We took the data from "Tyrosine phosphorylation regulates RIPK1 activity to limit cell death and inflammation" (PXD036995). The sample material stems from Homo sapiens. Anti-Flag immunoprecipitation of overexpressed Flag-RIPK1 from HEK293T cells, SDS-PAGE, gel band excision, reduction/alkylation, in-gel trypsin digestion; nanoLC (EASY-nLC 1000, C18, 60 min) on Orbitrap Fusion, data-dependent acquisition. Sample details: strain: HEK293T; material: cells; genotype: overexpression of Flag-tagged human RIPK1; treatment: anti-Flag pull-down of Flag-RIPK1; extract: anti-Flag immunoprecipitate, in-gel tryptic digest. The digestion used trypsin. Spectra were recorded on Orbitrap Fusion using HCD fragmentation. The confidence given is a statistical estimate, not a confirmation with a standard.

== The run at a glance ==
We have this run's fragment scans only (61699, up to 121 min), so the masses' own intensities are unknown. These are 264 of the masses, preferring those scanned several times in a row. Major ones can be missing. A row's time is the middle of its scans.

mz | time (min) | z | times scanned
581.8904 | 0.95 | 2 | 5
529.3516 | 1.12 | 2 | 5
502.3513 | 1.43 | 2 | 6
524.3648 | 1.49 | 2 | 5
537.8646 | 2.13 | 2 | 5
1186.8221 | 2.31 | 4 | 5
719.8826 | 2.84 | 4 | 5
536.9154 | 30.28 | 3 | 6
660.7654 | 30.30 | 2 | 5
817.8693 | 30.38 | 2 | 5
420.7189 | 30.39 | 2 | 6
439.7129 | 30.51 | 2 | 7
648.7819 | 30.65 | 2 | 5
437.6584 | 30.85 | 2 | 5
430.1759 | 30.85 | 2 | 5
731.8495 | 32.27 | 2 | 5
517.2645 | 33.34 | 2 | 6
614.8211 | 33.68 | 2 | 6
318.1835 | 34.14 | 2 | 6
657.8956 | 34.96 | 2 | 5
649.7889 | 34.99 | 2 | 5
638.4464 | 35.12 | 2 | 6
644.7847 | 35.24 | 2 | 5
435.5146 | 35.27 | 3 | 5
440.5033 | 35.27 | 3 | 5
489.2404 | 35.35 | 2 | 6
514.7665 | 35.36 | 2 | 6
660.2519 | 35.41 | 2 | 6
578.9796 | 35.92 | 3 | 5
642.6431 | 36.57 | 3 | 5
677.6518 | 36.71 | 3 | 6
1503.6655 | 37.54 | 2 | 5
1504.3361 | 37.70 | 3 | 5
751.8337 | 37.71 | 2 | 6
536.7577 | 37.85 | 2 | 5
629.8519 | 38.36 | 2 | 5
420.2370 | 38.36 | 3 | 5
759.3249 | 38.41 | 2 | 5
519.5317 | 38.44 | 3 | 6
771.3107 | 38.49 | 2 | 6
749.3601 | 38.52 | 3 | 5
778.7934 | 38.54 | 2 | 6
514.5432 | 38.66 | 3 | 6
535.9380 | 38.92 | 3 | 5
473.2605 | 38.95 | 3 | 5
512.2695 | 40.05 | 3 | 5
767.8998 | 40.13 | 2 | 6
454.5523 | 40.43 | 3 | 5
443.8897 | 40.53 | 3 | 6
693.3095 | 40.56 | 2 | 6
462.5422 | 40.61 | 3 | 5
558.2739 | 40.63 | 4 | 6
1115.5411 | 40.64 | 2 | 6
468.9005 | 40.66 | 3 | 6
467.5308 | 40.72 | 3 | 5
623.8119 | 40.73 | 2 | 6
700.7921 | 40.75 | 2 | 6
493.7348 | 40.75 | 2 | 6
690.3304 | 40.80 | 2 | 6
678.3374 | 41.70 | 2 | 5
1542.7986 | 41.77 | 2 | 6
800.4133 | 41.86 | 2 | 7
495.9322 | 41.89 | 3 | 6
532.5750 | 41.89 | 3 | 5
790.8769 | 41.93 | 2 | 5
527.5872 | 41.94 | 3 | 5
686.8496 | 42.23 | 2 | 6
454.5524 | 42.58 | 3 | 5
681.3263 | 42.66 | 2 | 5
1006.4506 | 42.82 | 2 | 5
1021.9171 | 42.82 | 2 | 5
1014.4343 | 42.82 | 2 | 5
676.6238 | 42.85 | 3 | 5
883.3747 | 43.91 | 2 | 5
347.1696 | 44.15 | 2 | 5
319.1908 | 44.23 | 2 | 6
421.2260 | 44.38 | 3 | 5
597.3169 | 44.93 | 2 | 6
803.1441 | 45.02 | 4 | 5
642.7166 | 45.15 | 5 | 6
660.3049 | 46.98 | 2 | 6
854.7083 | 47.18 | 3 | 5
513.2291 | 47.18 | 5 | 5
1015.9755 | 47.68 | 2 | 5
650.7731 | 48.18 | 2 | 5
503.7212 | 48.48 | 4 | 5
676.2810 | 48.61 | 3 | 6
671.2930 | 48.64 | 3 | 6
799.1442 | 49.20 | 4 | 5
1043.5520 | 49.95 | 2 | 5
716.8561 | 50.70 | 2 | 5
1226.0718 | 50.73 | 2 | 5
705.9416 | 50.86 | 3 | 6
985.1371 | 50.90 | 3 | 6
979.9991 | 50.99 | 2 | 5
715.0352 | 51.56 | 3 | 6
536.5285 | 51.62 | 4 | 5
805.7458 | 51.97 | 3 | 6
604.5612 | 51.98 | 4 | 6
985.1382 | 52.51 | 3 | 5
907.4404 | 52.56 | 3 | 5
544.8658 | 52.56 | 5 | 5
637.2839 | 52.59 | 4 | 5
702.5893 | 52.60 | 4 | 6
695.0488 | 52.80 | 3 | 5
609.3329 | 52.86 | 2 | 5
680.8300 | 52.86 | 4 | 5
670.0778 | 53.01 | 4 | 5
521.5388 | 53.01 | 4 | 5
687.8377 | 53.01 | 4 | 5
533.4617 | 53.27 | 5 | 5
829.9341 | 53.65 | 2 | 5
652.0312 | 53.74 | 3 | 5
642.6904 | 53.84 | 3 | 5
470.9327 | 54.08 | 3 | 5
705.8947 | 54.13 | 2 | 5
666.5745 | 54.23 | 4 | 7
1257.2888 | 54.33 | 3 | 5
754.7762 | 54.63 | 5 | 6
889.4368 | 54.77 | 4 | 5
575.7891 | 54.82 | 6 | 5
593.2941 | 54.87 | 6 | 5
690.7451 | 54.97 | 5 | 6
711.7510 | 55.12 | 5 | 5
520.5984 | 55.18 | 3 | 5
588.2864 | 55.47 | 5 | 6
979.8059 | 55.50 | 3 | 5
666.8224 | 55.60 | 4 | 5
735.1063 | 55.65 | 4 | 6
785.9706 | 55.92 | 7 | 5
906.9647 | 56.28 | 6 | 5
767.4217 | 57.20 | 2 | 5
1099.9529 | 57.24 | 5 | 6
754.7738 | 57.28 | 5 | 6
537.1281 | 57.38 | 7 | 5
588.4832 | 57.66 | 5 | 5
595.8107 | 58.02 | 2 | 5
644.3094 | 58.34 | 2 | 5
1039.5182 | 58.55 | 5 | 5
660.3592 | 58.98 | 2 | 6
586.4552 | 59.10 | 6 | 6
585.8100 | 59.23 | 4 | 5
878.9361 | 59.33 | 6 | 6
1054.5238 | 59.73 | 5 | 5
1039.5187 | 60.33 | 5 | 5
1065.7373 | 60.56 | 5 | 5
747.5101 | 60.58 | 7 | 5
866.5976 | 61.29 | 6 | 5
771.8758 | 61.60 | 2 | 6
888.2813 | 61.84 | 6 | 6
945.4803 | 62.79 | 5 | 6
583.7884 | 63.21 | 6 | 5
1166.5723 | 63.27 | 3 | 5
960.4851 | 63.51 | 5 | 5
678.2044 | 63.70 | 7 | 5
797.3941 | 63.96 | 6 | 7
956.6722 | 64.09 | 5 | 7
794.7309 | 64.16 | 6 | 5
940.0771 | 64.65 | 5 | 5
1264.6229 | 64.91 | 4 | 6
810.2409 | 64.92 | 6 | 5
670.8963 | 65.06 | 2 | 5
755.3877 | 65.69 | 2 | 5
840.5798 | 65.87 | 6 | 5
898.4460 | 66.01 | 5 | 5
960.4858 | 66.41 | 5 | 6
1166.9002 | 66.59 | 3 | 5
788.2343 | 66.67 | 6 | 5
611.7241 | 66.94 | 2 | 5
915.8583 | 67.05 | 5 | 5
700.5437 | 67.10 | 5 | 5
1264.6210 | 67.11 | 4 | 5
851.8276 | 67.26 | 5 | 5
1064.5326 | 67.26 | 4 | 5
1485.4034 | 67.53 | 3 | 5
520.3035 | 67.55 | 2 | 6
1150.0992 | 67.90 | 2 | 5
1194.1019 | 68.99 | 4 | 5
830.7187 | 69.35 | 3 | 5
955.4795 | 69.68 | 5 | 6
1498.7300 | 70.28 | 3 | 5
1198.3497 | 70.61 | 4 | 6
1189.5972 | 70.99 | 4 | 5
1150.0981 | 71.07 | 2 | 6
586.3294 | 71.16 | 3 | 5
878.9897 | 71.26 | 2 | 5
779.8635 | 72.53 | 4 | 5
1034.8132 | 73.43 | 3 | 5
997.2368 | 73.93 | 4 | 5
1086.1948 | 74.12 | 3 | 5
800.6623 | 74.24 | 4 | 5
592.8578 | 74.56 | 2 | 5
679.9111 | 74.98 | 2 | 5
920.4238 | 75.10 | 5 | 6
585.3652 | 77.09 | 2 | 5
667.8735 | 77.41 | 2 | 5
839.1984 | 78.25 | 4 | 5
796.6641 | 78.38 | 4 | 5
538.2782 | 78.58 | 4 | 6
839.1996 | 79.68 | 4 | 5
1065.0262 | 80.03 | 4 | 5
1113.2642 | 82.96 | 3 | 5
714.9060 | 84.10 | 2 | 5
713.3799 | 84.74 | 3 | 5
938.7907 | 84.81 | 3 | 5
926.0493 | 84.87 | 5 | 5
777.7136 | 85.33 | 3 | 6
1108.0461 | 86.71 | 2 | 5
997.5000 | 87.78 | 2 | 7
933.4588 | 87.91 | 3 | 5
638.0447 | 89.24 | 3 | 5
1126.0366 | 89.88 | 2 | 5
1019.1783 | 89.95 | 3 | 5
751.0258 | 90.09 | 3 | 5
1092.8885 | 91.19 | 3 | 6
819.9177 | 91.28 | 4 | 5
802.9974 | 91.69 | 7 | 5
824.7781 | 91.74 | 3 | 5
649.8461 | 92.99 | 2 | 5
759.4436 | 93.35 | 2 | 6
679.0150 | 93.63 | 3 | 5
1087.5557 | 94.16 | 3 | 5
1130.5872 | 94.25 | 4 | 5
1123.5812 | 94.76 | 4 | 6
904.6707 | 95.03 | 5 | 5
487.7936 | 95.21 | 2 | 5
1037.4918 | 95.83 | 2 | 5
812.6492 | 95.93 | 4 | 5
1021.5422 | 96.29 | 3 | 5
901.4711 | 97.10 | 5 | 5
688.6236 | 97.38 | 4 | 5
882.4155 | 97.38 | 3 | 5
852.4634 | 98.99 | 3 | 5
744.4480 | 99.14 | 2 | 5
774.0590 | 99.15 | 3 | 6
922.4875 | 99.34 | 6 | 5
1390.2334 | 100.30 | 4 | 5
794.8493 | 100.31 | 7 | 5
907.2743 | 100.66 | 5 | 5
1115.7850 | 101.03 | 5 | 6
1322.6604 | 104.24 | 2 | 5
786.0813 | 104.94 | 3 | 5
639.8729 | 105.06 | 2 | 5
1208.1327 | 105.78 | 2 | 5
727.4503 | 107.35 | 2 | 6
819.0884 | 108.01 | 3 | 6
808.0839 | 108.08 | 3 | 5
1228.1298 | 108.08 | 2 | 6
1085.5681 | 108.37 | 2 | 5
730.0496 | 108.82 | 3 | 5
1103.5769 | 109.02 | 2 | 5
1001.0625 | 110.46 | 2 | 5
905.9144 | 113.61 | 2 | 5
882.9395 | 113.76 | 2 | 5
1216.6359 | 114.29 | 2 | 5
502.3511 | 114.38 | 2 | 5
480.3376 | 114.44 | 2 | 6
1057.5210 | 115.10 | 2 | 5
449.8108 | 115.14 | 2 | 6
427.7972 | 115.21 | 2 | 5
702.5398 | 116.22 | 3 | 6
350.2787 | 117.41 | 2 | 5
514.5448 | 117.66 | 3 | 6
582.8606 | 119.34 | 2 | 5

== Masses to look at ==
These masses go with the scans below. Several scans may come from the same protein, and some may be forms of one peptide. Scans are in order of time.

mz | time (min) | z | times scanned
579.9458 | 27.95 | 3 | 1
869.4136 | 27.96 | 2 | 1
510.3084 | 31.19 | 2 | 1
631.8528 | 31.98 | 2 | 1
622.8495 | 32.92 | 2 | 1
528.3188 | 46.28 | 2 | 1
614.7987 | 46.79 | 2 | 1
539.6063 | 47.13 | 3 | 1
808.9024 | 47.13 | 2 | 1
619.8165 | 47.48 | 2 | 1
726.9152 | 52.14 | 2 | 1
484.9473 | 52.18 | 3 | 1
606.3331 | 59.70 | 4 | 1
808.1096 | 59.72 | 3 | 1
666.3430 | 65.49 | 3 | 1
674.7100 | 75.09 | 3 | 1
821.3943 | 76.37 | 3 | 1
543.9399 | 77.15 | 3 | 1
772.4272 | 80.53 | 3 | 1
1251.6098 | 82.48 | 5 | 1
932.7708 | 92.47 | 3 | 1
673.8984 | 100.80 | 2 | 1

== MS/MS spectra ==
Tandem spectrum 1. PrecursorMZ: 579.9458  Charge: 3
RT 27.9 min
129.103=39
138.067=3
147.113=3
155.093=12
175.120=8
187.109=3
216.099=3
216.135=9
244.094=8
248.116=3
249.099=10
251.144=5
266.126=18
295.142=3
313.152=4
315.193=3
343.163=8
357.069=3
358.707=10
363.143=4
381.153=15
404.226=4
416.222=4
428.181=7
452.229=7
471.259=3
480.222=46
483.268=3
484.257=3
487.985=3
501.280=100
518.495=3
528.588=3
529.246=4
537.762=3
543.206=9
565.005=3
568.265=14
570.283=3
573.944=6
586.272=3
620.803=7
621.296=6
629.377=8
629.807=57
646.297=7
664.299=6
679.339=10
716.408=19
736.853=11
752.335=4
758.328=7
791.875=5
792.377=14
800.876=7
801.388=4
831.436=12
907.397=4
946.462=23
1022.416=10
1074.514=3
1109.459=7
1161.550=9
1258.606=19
Call: HQDVPSQDDSKPTQR, firm, 99%
Peak annotations: 175.120 y1, 404.226 y3, 501.280 y4, 251.144 y4^2+, 629.377 y5, 315.193 y5^2+, 716.408 y6, 358.707 y6^2+, 831.436 y7, 416.222 y7^2+, 946.462 y8, 1074.514 y9, 537.762 y9^2+, 1161.550 y10, 1258.606 y11, 629.807 y11^2+, 679.339 y12^2+, 736.853 y13^2+, 800.876 y14^2+, 266.126 b2, 381.153 b3, 480.222 b4, 664.299 b6, 792.377 b7, 907.397 b8, 1022.416 b9, 1109.459 b10, 483.268 y4-H2O, 484.257 y4-NH3, 529.246 y9-NH3^2+, 620.803 y11-H2O^2+, 621.296 y11-NH3^2+, 791.875 y14-H2O^2+, 248.116 b2-H2O, 249.099 b2-NH3, 363.143 b3-H2O, 646.297 b6-H2O, 452.229 a4, 573.944 prec-H2O^3+, 216.099 int(SQ), 216.135 int(SK), 244.094 int(QD), 295.142 int(PSQ-H2O), 313.152 int(PSQ), 343.163 int(QDV), 428.181 int(PSQD), 543.206 int(PSQDD)

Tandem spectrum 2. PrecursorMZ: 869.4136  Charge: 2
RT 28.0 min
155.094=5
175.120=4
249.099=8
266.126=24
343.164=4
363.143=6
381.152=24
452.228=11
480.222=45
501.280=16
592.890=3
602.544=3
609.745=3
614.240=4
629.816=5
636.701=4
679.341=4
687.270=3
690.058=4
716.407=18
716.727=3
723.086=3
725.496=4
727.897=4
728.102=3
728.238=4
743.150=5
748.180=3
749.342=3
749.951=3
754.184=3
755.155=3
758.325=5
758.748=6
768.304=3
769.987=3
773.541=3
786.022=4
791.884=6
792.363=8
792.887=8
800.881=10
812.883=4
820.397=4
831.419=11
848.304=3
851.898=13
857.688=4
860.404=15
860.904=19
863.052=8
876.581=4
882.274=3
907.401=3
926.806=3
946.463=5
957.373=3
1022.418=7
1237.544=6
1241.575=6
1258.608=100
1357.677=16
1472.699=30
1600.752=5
Same neutral mass as scan 1, at another charge and at about the same time. Recurring here: that scan's y1, y4, y6, y8, y11, y11^2+, y12^2+ and y14^2+.
Call: HQDVPSQDDSKPTQR, firm, 99%
Peak annotations: 175.120 y1, 501.280 y4, 716.407 y6, 946.463 y8, 1258.608 y11, 629.816 y11^2+, 1357.677 y12, 679.341 y12^2+, 1472.699 y13, 1600.752 y14, 800.881 y14^2+, 266.126 b2, 381.152 b3, 480.222 b4, 792.363 b7, 907.401 b8, 1022.418 b9, 1237.544 b11, 1241.575 y11-NH3, 791.884 y14-H2O^2+, 249.099 b2-NH3, 363.143 b3-H2O, 452.228 a4, 860.404 prec-H2O^2+, 860.904 prec-NH3^2+, 343.164 int(QDV)

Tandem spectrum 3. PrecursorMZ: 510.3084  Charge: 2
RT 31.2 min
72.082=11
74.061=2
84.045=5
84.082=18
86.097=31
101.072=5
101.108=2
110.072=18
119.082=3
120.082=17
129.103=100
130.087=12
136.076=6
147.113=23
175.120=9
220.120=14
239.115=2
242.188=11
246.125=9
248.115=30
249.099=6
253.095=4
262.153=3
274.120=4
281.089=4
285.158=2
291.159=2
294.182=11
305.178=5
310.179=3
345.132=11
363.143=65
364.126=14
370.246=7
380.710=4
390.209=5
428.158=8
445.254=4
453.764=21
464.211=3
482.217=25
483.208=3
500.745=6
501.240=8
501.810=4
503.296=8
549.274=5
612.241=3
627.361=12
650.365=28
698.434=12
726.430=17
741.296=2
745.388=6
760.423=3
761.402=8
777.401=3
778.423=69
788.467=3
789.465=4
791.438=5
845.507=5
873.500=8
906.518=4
Call: IKQFLQSR, firm, 99%
Peak annotations: 175.120 y1, 262.153 y2, 390.209 y3, 503.296 y4, 650.365 y5, 778.423 y6, 906.518 y7, 453.764 y7^2+, 242.188 b2, 370.246 b3, 761.402 y6-NH3, 380.710 y6-H2O^2+, 445.254 y7-NH3^2+, 84.045 Q-NH3 immonium, 84.082 K-NH3 immonium, 86.097 L/I immonium, 101.072 Q immonium, 101.108 K immonium, 120.082 F immonium

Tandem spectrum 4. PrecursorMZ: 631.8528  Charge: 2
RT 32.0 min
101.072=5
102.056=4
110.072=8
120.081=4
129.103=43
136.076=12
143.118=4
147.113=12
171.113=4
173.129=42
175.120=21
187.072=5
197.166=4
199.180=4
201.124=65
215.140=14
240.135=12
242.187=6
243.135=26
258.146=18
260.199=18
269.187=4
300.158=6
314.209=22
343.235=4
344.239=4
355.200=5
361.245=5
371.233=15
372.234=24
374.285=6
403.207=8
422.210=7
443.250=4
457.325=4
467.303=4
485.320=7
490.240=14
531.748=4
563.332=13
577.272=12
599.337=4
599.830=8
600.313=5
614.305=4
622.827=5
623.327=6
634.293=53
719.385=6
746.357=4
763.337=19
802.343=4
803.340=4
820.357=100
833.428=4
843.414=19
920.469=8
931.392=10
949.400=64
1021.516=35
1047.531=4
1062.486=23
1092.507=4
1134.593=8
Call: KITSNC(cam)TIGLR, good, 90%
Peak annotations: 175.120 y1, 719.385 y6, 833.428 y7, 920.469 y8, 1021.516 y9, 1134.593 y10, 242.187 b2, 343.235 b3, 623.327 prec-NH3^2+
Probable co-eluting peptide: SLLEGEGSSGGGGR, charge 2, m/z 631.81; its peaks: 201.124 b2, 314.209 b3, 403.207 y5, 443.250 b4, 490.240 y6, 577.272 y7, 634.293 y8, 763.337 y9, 820.357 y10, 949.400 y11, 1062.486 y12

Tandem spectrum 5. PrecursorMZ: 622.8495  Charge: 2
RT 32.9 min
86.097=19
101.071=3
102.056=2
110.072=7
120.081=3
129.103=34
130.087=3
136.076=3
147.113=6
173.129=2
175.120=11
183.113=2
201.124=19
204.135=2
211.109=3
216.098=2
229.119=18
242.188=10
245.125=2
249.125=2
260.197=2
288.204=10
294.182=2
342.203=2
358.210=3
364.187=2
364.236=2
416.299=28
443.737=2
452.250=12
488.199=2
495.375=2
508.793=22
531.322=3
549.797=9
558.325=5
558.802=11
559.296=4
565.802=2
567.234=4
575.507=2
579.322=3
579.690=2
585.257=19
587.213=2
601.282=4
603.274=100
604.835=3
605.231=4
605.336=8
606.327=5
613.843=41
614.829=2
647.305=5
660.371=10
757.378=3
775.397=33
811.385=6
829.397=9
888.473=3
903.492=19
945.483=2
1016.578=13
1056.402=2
Call: none found

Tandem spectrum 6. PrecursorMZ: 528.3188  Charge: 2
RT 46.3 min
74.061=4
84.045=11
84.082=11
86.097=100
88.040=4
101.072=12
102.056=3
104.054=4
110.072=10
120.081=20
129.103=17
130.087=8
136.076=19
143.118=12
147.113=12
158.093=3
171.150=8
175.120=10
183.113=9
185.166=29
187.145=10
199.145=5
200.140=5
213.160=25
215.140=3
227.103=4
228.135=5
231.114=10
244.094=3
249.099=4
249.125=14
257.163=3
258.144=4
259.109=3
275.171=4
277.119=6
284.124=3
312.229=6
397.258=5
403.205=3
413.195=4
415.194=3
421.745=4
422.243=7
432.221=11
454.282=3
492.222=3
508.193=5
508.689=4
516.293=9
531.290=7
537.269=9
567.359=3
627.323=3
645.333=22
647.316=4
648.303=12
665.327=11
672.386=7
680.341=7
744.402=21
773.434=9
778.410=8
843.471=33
Call: LVVVELNNR, firm, 99%
Peak annotations: 175.120 y1, 403.205 y3, 516.293 y4, 645.333 y5, 744.402 y6, 843.471 y7, 422.243 y7^2+, 213.160 b2, 312.229 b3, 158.093 y1-NH3, 627.323 y5-H2O, 185.166 a2, 171.150 int(VV-CO), 199.145 int(VV), 200.140 int(LN-CO), 228.135 int(LN), 84.045 E-H2O immonium, 86.097 L/I immonium, 102.056 E immonium

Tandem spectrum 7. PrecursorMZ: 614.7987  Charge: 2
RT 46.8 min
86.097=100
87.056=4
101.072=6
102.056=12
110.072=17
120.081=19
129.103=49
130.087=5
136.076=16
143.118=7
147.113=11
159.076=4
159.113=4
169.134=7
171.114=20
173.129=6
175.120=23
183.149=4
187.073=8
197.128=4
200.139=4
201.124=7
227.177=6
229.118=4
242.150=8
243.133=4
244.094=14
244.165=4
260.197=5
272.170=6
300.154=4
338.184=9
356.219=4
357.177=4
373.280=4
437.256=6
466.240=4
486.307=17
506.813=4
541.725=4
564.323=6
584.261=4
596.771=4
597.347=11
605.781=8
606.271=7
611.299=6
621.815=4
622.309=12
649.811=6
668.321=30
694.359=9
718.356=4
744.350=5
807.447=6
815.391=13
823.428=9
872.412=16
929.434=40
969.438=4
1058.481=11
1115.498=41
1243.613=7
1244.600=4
Call: IGEGGFGC(pam)VYR, good, 90%
Peak annotations: 175.120 y1, 338.184 y2, 437.256 y3, 611.299 y4, 668.321 y5, 815.391 y6, 872.412 y7, 929.434 y8, 1058.481 y9, 1115.498 y10, 171.114 b2, 300.154 b3, 357.177 b4, 143.118 a2, 159.076 int(GE-CO), 187.073 int(GE), 244.094 int(GEG), 86.097 L/I immonium, 102.056 E immonium, 120.081 F immonium, 136.076 Y immonium

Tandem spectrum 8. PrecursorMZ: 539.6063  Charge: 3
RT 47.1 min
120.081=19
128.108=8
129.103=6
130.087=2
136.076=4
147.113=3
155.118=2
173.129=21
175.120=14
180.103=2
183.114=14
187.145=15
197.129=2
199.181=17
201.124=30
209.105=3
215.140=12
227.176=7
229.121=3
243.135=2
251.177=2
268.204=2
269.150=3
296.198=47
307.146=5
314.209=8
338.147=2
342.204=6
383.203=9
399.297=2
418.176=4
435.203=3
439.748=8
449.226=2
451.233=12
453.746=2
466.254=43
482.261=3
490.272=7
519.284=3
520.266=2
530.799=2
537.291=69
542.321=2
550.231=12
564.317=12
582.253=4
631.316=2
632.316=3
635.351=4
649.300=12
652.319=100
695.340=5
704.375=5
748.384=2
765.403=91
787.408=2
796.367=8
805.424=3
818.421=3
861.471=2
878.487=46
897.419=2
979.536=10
Call: LTHDVELNLDYER, good, 90%
Peak annotations: 175.120 y1, 582.253 y4, 215.140 b2, 695.340 b6, 197.129 b2-H2O, 187.145 a2, 136.076 Y immonium

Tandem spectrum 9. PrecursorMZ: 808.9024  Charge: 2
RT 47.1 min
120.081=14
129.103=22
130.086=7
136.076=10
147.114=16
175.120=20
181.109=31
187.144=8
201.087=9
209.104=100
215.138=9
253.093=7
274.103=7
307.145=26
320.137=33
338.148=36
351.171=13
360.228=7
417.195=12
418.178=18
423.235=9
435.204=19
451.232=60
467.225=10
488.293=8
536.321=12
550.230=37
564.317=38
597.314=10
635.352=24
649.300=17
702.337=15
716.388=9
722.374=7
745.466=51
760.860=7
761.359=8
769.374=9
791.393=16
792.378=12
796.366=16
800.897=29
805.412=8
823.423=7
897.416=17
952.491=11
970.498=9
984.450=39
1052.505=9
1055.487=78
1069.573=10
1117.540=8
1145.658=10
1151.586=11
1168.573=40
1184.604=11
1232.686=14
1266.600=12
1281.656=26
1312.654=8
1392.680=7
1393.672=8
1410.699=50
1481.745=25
Call: LTHDVELNLDYER, tentative, 55%; SRQQAMHIASSLC(cam)K, speculative, 10%
More than one sequence is compatible with the scan.
Peak annotations (first sequence): 175.120 y1, 215.138 b2, 467.225 b4, 187.144 a2, 136.076 Y immonium

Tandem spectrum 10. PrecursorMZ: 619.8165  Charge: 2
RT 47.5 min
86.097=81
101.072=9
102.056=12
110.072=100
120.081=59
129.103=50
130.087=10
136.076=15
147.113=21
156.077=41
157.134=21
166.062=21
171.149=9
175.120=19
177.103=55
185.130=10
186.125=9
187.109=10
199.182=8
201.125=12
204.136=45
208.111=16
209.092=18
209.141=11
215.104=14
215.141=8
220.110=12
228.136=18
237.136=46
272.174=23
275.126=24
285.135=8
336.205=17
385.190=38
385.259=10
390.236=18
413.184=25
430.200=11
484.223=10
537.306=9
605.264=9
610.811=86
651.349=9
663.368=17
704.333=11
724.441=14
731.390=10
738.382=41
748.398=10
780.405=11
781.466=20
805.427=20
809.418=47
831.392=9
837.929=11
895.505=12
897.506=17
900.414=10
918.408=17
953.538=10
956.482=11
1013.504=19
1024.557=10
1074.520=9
Call: QPGFASNFSVGK, firm, 99%
Peak annotations: 147.113 y1, 204.136 y2, 390.236 y4, 537.306 y5, 651.349 y6, 738.382 y7, 809.418 y8, 956.482 y9, 1013.504 y10, 129.103 y1-H2O, 130.087 y1-NH3, 186.125 y2-H2O, 187.109 y2-NH3, 208.111 b2-H2O, 209.092 b2-NH3, 413.184 b4-NH3, 484.223 b5-NH3, 831.392 b8-H2O, 918.408 b9-H2O, 1074.520 b11-H2O, 101.072 a1, 610.811 prec-H2O^2+, 120.081 F immonium

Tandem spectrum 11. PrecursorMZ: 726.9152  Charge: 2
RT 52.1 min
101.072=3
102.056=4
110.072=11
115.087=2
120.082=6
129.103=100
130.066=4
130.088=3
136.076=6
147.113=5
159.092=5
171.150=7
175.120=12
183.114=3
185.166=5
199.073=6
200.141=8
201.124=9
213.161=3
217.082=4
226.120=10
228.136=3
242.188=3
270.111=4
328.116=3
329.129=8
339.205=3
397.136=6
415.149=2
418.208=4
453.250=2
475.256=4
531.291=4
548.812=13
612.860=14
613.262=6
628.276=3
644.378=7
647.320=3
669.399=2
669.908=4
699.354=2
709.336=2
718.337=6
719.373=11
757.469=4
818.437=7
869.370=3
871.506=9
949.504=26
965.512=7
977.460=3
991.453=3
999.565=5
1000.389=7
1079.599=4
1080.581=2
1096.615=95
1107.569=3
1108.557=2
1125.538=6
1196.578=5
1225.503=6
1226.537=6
Call: DLKPQNLLINER, firm, 99%
Peak annotations: 175.120 y1, 418.208 y3, 531.291 y4, 644.378 y5, 757.469 y6, 871.506 y7, 999.565 y8, 1096.615 y9, 548.812 y9^2+, 612.860 y10^2+, 669.399 y11^2+, 1079.599 y9-NH3, 339.205 b3-H2O, 201.124 a2, 453.250 int(PQNL), 101.072 Q immonium, 102.056 E immonium

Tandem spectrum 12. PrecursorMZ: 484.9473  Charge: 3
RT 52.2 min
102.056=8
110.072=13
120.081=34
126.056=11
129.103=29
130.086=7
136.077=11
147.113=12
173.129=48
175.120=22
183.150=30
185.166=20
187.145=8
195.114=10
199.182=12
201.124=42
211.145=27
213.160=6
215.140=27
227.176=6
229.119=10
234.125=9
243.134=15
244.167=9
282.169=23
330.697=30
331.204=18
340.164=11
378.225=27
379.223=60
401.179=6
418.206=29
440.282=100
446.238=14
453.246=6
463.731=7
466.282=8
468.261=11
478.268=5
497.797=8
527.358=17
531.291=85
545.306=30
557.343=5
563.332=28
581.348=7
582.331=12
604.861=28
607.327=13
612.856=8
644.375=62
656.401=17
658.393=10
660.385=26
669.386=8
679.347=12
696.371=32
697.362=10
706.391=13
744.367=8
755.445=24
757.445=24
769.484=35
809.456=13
The same neutral mass as scan 11, in a different charge state and at about the same time. Shared peaks include scan 11's y1, y3, y4, y5 and y10^2+.
Call: DLKPQNLLINER, firm, 99%
Peak annotations: 175.120 y1, 418.206 y3, 531.291 y4, 644.375 y5, 612.856 y10^2+, 229.119 b2, 582.331 b5, 696.371 b6, 809.456 b7, 401.179 y3-NH3, 679.347 b6-NH3, 201.124 a2, 340.164 int(PQN), 453.246 int(PQNL), 468.261 int(KPQN), 102.056 E immonium

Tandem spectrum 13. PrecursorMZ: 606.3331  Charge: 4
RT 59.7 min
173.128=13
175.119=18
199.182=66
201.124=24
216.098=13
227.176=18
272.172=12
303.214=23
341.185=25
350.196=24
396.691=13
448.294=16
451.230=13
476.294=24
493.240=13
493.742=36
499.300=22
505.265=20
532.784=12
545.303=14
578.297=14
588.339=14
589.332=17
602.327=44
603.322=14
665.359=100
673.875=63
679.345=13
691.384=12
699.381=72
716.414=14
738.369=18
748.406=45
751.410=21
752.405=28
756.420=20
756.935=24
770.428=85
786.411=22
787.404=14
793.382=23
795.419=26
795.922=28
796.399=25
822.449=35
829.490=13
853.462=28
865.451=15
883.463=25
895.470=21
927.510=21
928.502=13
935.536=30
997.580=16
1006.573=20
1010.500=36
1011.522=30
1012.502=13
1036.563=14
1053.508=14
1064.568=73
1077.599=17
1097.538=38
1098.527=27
Call: ARDIITAWHPPAPLPSPGTTAPR, good, 90%
Peak annotations: 175.119 y1, 272.172 y2, 545.303 y5, 602.327 y6, 699.381 y7, 350.196 y7^2+, 786.411 y8, 883.463 y9, 748.406 y15^2+, 927.510 b8, 1064.568 b9, 532.784 b9^2+, 665.359 b12^2+, 770.428 b14^2+, 341.185 y7-H2O^2+, 865.451 y9-H2O, 853.462 b16-H2O^2+

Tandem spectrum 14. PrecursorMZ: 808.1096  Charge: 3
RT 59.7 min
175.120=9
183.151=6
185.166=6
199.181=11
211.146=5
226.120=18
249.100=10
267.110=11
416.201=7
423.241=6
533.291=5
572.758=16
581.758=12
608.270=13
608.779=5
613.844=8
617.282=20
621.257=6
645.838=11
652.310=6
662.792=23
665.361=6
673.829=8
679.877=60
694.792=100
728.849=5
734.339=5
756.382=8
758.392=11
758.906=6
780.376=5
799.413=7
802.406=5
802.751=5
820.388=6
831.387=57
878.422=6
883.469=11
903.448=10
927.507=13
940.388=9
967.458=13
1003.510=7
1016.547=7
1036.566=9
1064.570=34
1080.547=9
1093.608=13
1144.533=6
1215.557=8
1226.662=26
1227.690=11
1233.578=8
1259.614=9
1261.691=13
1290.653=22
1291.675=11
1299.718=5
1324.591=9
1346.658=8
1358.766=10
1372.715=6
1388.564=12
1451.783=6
The same neutral mass as scan 13, in a different charge state and at about the same time. Shared peaks include that scan's b8, b9, b12^2+, y1 and y9.
Call: ARDIITAWHPPAPLPSPGTTAPR, good, 90%
Peak annotations: 175.120 y1, 883.469 y9, 1093.608 y11, 1261.691 y13, 679.877 y14^2+, 927.507 b8, 1064.570 b9, 665.361 b12^2+

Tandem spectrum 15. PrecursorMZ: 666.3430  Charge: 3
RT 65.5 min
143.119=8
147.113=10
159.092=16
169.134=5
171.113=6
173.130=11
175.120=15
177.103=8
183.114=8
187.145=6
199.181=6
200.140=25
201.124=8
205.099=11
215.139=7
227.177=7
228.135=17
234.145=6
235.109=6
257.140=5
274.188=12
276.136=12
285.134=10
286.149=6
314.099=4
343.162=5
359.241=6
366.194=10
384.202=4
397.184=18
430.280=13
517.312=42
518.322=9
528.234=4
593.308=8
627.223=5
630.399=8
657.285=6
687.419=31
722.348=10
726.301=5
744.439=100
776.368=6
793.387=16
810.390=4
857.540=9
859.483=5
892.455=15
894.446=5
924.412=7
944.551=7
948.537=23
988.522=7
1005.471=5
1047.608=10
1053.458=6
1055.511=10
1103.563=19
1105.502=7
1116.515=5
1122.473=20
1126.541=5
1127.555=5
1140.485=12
Call: GPNQPVESDESLGGLSAALR, firm, 99%
Peak annotations: 175.120 y1, 359.241 y3, 430.280 y4, 517.312 y5, 630.399 y6, 687.419 y7, 744.439 y8, 944.551 y10, 397.184 b4, 593.308 b6, 722.348 b7, 924.412 b9, 1053.458 b10, 1140.485 b11, 1122.473 b11-H2O, 143.119 int(LG-CO), 171.113 int(LG), 173.130 int(SL-CO), 183.114 int(SL-H2O), 201.124 int(SL), 228.135 int(LGG), 528.234 int(PVESD)

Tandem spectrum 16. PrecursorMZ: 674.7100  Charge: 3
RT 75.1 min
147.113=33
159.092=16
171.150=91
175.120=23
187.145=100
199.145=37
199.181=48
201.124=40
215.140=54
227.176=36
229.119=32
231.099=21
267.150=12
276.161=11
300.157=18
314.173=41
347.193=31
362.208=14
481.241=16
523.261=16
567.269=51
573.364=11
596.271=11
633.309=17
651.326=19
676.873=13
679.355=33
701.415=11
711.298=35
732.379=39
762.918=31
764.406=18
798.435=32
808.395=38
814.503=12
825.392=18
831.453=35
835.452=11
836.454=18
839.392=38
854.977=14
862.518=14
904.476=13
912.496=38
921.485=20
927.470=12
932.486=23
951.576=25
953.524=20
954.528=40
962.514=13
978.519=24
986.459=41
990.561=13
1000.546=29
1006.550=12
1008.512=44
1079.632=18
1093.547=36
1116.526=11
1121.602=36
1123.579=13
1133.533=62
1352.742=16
Call: VVDLATAC(cam)IQHLQLIAEK, firm, 99%
Peak annotations: 147.113 y1, 347.193 y3, 573.364 y5, 701.415 y6, 814.503 y7, 951.576 y8, 1079.632 y9, 1352.742 y11, 676.873 y11^2+, 762.918 y13^2+, 798.435 y14^2+, 854.977 y15^2+, 912.496 y16^2+, 199.145 b2, 314.173 b3, 953.524 y17-NH3^2+, 171.150 a2, 300.157 int(DLA)
Probable co-eluting peptide: TIFFKDDGNYK, charge 2, m/z 674.34; its peaks: 215.140 b2, 362.208 b3, 481.241 y4, 596.271 y5, 711.298 y6, 839.392 y7, 986.459 y8, 1133.533 y9

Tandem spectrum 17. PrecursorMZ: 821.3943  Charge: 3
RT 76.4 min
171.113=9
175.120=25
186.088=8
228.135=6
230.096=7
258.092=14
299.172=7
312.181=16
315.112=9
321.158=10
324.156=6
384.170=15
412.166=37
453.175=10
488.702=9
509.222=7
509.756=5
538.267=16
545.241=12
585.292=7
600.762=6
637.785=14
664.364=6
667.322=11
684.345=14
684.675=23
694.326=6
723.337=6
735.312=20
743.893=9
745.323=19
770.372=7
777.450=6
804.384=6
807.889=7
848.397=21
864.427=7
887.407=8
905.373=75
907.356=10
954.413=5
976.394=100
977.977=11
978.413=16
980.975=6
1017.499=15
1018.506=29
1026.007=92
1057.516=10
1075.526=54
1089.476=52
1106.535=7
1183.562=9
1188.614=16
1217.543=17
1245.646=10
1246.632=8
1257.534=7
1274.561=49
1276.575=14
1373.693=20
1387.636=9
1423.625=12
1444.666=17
Call: PGPC(cam)PPELGLGLGQLAC(cam)C(cam)C(cam)LHR, firm, 99%
Peak annotations: 175.120 y1, 312.181 y2, 585.292 y4, 745.323 y5, 453.175 y6^2+, 976.394 y7, 488.702 y7^2+, 1089.476 y8, 545.241 y8^2+, 1217.543 y9, 1274.561 y10, 637.785 y10^2+, 1387.636 y11, 694.326 y11^2+, 1444.666 y12, 807.889 y14^2+, 864.427 y15^2+, 1026.007 y18^2+, 412.166 b4, 509.222 b5, 735.312 b7, 848.397 b8, 1018.506 b10, 1075.526 b11, 1188.614 b12, 1245.646 b13, 1373.693 b14, 600.762 y9-NH3^2+, 1257.534 y10-NH3, 1017.499 y18-NH3^2+, 887.407 b9-H2O, 1057.516 b11-H2O, 384.170 a4, 171.113 int(LG), 186.088 int(GQ), 228.135 int(GLG), 230.096 int(PC(cam)-CO), 258.092 int(PC(cam)), 299.172 int(LGQ), 315.112 int(GPC(cam)), 324.156 int(PPE)

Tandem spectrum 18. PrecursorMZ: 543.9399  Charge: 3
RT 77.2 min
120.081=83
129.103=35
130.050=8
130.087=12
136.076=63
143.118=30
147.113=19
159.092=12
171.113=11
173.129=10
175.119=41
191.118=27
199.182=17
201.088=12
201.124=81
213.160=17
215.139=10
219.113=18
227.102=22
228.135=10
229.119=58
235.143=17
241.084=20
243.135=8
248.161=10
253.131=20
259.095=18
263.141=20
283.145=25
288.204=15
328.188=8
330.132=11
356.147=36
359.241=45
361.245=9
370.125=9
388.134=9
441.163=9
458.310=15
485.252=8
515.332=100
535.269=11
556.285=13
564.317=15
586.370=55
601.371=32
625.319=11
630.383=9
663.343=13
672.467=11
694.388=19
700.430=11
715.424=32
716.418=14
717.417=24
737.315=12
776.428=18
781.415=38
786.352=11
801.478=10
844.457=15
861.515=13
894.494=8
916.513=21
Call: DLVEEEAEEAGVALR, firm, 99%
Peak annotations: 175.119 y1, 288.204 y2, 359.241 y3, 458.310 y4, 515.332 y5, 586.370 y6, 844.457 y8, 229.119 b2, 328.188 b3, 786.352 b7, 201.124 a2, 228.135 int(AGV), 330.132 int(EEA), 370.125 int(EEE-H2O), 388.134 int(EEE)

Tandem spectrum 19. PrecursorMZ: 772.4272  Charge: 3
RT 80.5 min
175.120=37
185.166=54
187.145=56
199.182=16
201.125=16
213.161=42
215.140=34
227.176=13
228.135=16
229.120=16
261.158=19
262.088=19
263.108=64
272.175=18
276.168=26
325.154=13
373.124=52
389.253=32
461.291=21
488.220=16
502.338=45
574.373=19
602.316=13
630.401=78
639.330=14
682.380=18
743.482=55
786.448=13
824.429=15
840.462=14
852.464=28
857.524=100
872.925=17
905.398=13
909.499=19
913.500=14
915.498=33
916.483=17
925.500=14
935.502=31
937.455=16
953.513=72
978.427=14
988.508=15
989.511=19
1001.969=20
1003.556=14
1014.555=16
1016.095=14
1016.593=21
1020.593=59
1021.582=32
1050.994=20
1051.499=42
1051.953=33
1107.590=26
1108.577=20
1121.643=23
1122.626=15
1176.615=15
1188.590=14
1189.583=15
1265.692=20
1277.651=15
Call: LPLHLYDTPGSTYNLQILTR, firm, 99%
Peak annotations: 175.120 y1, 276.168 y2, 389.253 y3, 502.338 y4, 630.401 y5, 743.482 y6, 857.524 y7, 1020.593 y8, 1121.643 y9, 1265.692 y11, 461.291 b4, 574.373 b5, 852.464 b7, 953.513 b8, 1107.590 b10, 1003.556 y8-NH3, 935.502 b8-H2O, 1176.615 b11-H2O, 1277.651 b12-H2O, 639.330 b12-H2O^2+, 187.145 int(LT-CO), 199.182 int(IL-CO), 215.140 int(LT), 227.176 int(IL), 228.135 int(NL)

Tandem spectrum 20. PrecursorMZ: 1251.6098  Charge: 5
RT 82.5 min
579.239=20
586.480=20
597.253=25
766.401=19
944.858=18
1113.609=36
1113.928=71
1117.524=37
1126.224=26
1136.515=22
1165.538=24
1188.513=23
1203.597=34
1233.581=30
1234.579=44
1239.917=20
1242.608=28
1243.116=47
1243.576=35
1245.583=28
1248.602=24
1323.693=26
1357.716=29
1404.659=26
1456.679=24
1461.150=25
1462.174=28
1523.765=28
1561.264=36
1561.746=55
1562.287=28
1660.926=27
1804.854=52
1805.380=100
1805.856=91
Call: unknown

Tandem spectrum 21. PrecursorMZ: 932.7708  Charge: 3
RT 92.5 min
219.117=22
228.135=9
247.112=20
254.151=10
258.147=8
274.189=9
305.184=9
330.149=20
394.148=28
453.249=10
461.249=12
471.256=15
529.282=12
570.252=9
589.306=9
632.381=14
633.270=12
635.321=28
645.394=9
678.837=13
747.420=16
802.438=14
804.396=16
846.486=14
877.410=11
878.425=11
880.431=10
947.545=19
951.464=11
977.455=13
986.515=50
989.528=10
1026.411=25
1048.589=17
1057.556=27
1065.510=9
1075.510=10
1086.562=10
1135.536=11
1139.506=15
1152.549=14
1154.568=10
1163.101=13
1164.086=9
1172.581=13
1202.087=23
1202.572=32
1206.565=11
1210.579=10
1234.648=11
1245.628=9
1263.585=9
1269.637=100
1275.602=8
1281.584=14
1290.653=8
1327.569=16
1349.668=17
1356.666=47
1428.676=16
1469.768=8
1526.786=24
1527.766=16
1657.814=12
Call: M(ox)VM(ox)PSWFDLMGLSPDAPEDEAGIKK, firm, 99%
Peak annotations: 645.394 y6, 986.515 y9, 1057.556 y10, 529.282 y10^2+, 1172.581 y11, 1269.637 y12, 635.321 y12^2+, 1356.666 y13, 678.837 y13^2+, 1469.768 y14, 1526.786 y15, 1657.814 y16, 1202.087 y22^2+, 1275.602 y23^2+, 247.112 b2, 394.148 b3, 1026.411 b8, 1139.506 b9, 1327.569 b11, 1154.568 y11-H2O, 330.149 b3-CH4SO, 219.117 a2, 258.147 int(GLS), 633.270 int(PSWFD)

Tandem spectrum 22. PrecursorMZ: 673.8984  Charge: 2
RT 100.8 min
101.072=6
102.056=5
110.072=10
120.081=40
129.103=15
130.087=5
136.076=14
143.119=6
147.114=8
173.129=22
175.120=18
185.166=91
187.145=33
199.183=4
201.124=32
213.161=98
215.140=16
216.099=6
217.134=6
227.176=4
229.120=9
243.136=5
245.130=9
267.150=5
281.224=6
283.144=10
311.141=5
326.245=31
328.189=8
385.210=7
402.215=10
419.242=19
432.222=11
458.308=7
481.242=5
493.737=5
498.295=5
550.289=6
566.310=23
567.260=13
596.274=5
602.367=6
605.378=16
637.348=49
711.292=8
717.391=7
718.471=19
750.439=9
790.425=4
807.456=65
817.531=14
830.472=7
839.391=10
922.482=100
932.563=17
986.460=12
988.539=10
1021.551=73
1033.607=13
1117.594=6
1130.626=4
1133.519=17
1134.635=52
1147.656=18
Call: LVIVDGIAFPFR, firm, 99%
Peak annotations: 175.120 y1, 419.242 y3, 566.310 y4, 637.348 y5, 750.439 y6, 807.456 y7, 922.482 y8, 1021.551 y9, 1134.635 y10, 213.161 b2, 326.245 b3, 402.215 y3-NH3, 790.425 y7-NH3, 185.166 a2, 217.134 int(FP-CO), 245.130 int(FP), 328.189 int(IVD), 385.210 int(IVDG), 120.081 F immonium
Probable co-eluting peptide: TIFFKDDGNYK, charge 2, m/z 674.33; its peaks: 147.114 y1, 215.140 b2, 481.242 y4, 596.274 y5, 839.391 y7, 986.460 y8

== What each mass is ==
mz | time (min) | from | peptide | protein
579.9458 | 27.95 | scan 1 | HQDVPSQDDSKPTQR | AASDHPPT
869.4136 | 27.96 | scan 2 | HQDVPSQDDSKPTQR | AASDHPPT
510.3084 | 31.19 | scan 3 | IKQFLQSR | STAT3
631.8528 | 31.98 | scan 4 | KITSNC(cam)TIGLR | USP22
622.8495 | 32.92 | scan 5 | unassigned | -
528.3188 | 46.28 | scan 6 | LVVVELNNR | HECTD1
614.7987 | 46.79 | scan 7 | IGEGGFGC(pam)VYR | IRAK1
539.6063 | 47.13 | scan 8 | LTHDVELNLDYER | TFRC
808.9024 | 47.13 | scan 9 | LTHDVELNLDYER (uncertain) | TFRC, if the peptide is right
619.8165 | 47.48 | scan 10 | QPGFASNFSVGK | TDRD7
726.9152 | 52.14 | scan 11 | DLKPQNLLINER | CDK16 (or a close relative)
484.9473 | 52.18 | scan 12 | DLKPQNLLINER | CDK16 (or a close relative)
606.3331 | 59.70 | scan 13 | ARDIITAWHPPAPLPSPGTTAPR | IRAK1
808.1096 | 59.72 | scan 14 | ARDIITAWHPPAPLPSPGTTAPR | IRAK1
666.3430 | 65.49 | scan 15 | GPNQPVESDESLGGLSAALR | IRAK1
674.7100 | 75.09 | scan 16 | VVDLATAC(cam)IQHLQLIAEK | RAD51C
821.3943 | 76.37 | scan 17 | PGPC(cam)PPELGLGLGQLAC(cam)C(cam)C(cam)LHR | IRAK1
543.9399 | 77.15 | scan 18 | DLVEEEAEEAGVALR | IRAK1
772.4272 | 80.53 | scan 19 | LPLHLYDTPGSTYNLQILTR | HECTD1
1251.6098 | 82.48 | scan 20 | unassigned | -
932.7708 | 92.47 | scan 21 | M(ox)VM(ox)PSWFDLMGLSPDAPEDEAGIKK | LYPLA2
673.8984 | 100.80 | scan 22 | LVIVDGIAFPFR | RAD51C

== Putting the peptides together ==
- Scans 6 and 19: 2 peptides of E3 ubiquitin-protein ligase HECTD1 (HECTD1, Q9ULT8). These scans cover residues 106-114 and 978-997 of its 2610 residues.
- Scans 7, 13, 14, 15, 17 and 18: 5 peptides of Interleukin-1 receptor-associated kinase 1 (IRAK1, P51617). These scans cover residues 95-117, 218-228, 436-450, 482-503 and 581-600 of its 712 residues.
- Scans 16 and 22: 2 peptides of DNA repair protein RAD51 homolog 3 (RAD51C, O43502). These scans cover residues 169-186 and 238-249 of its 376 residues.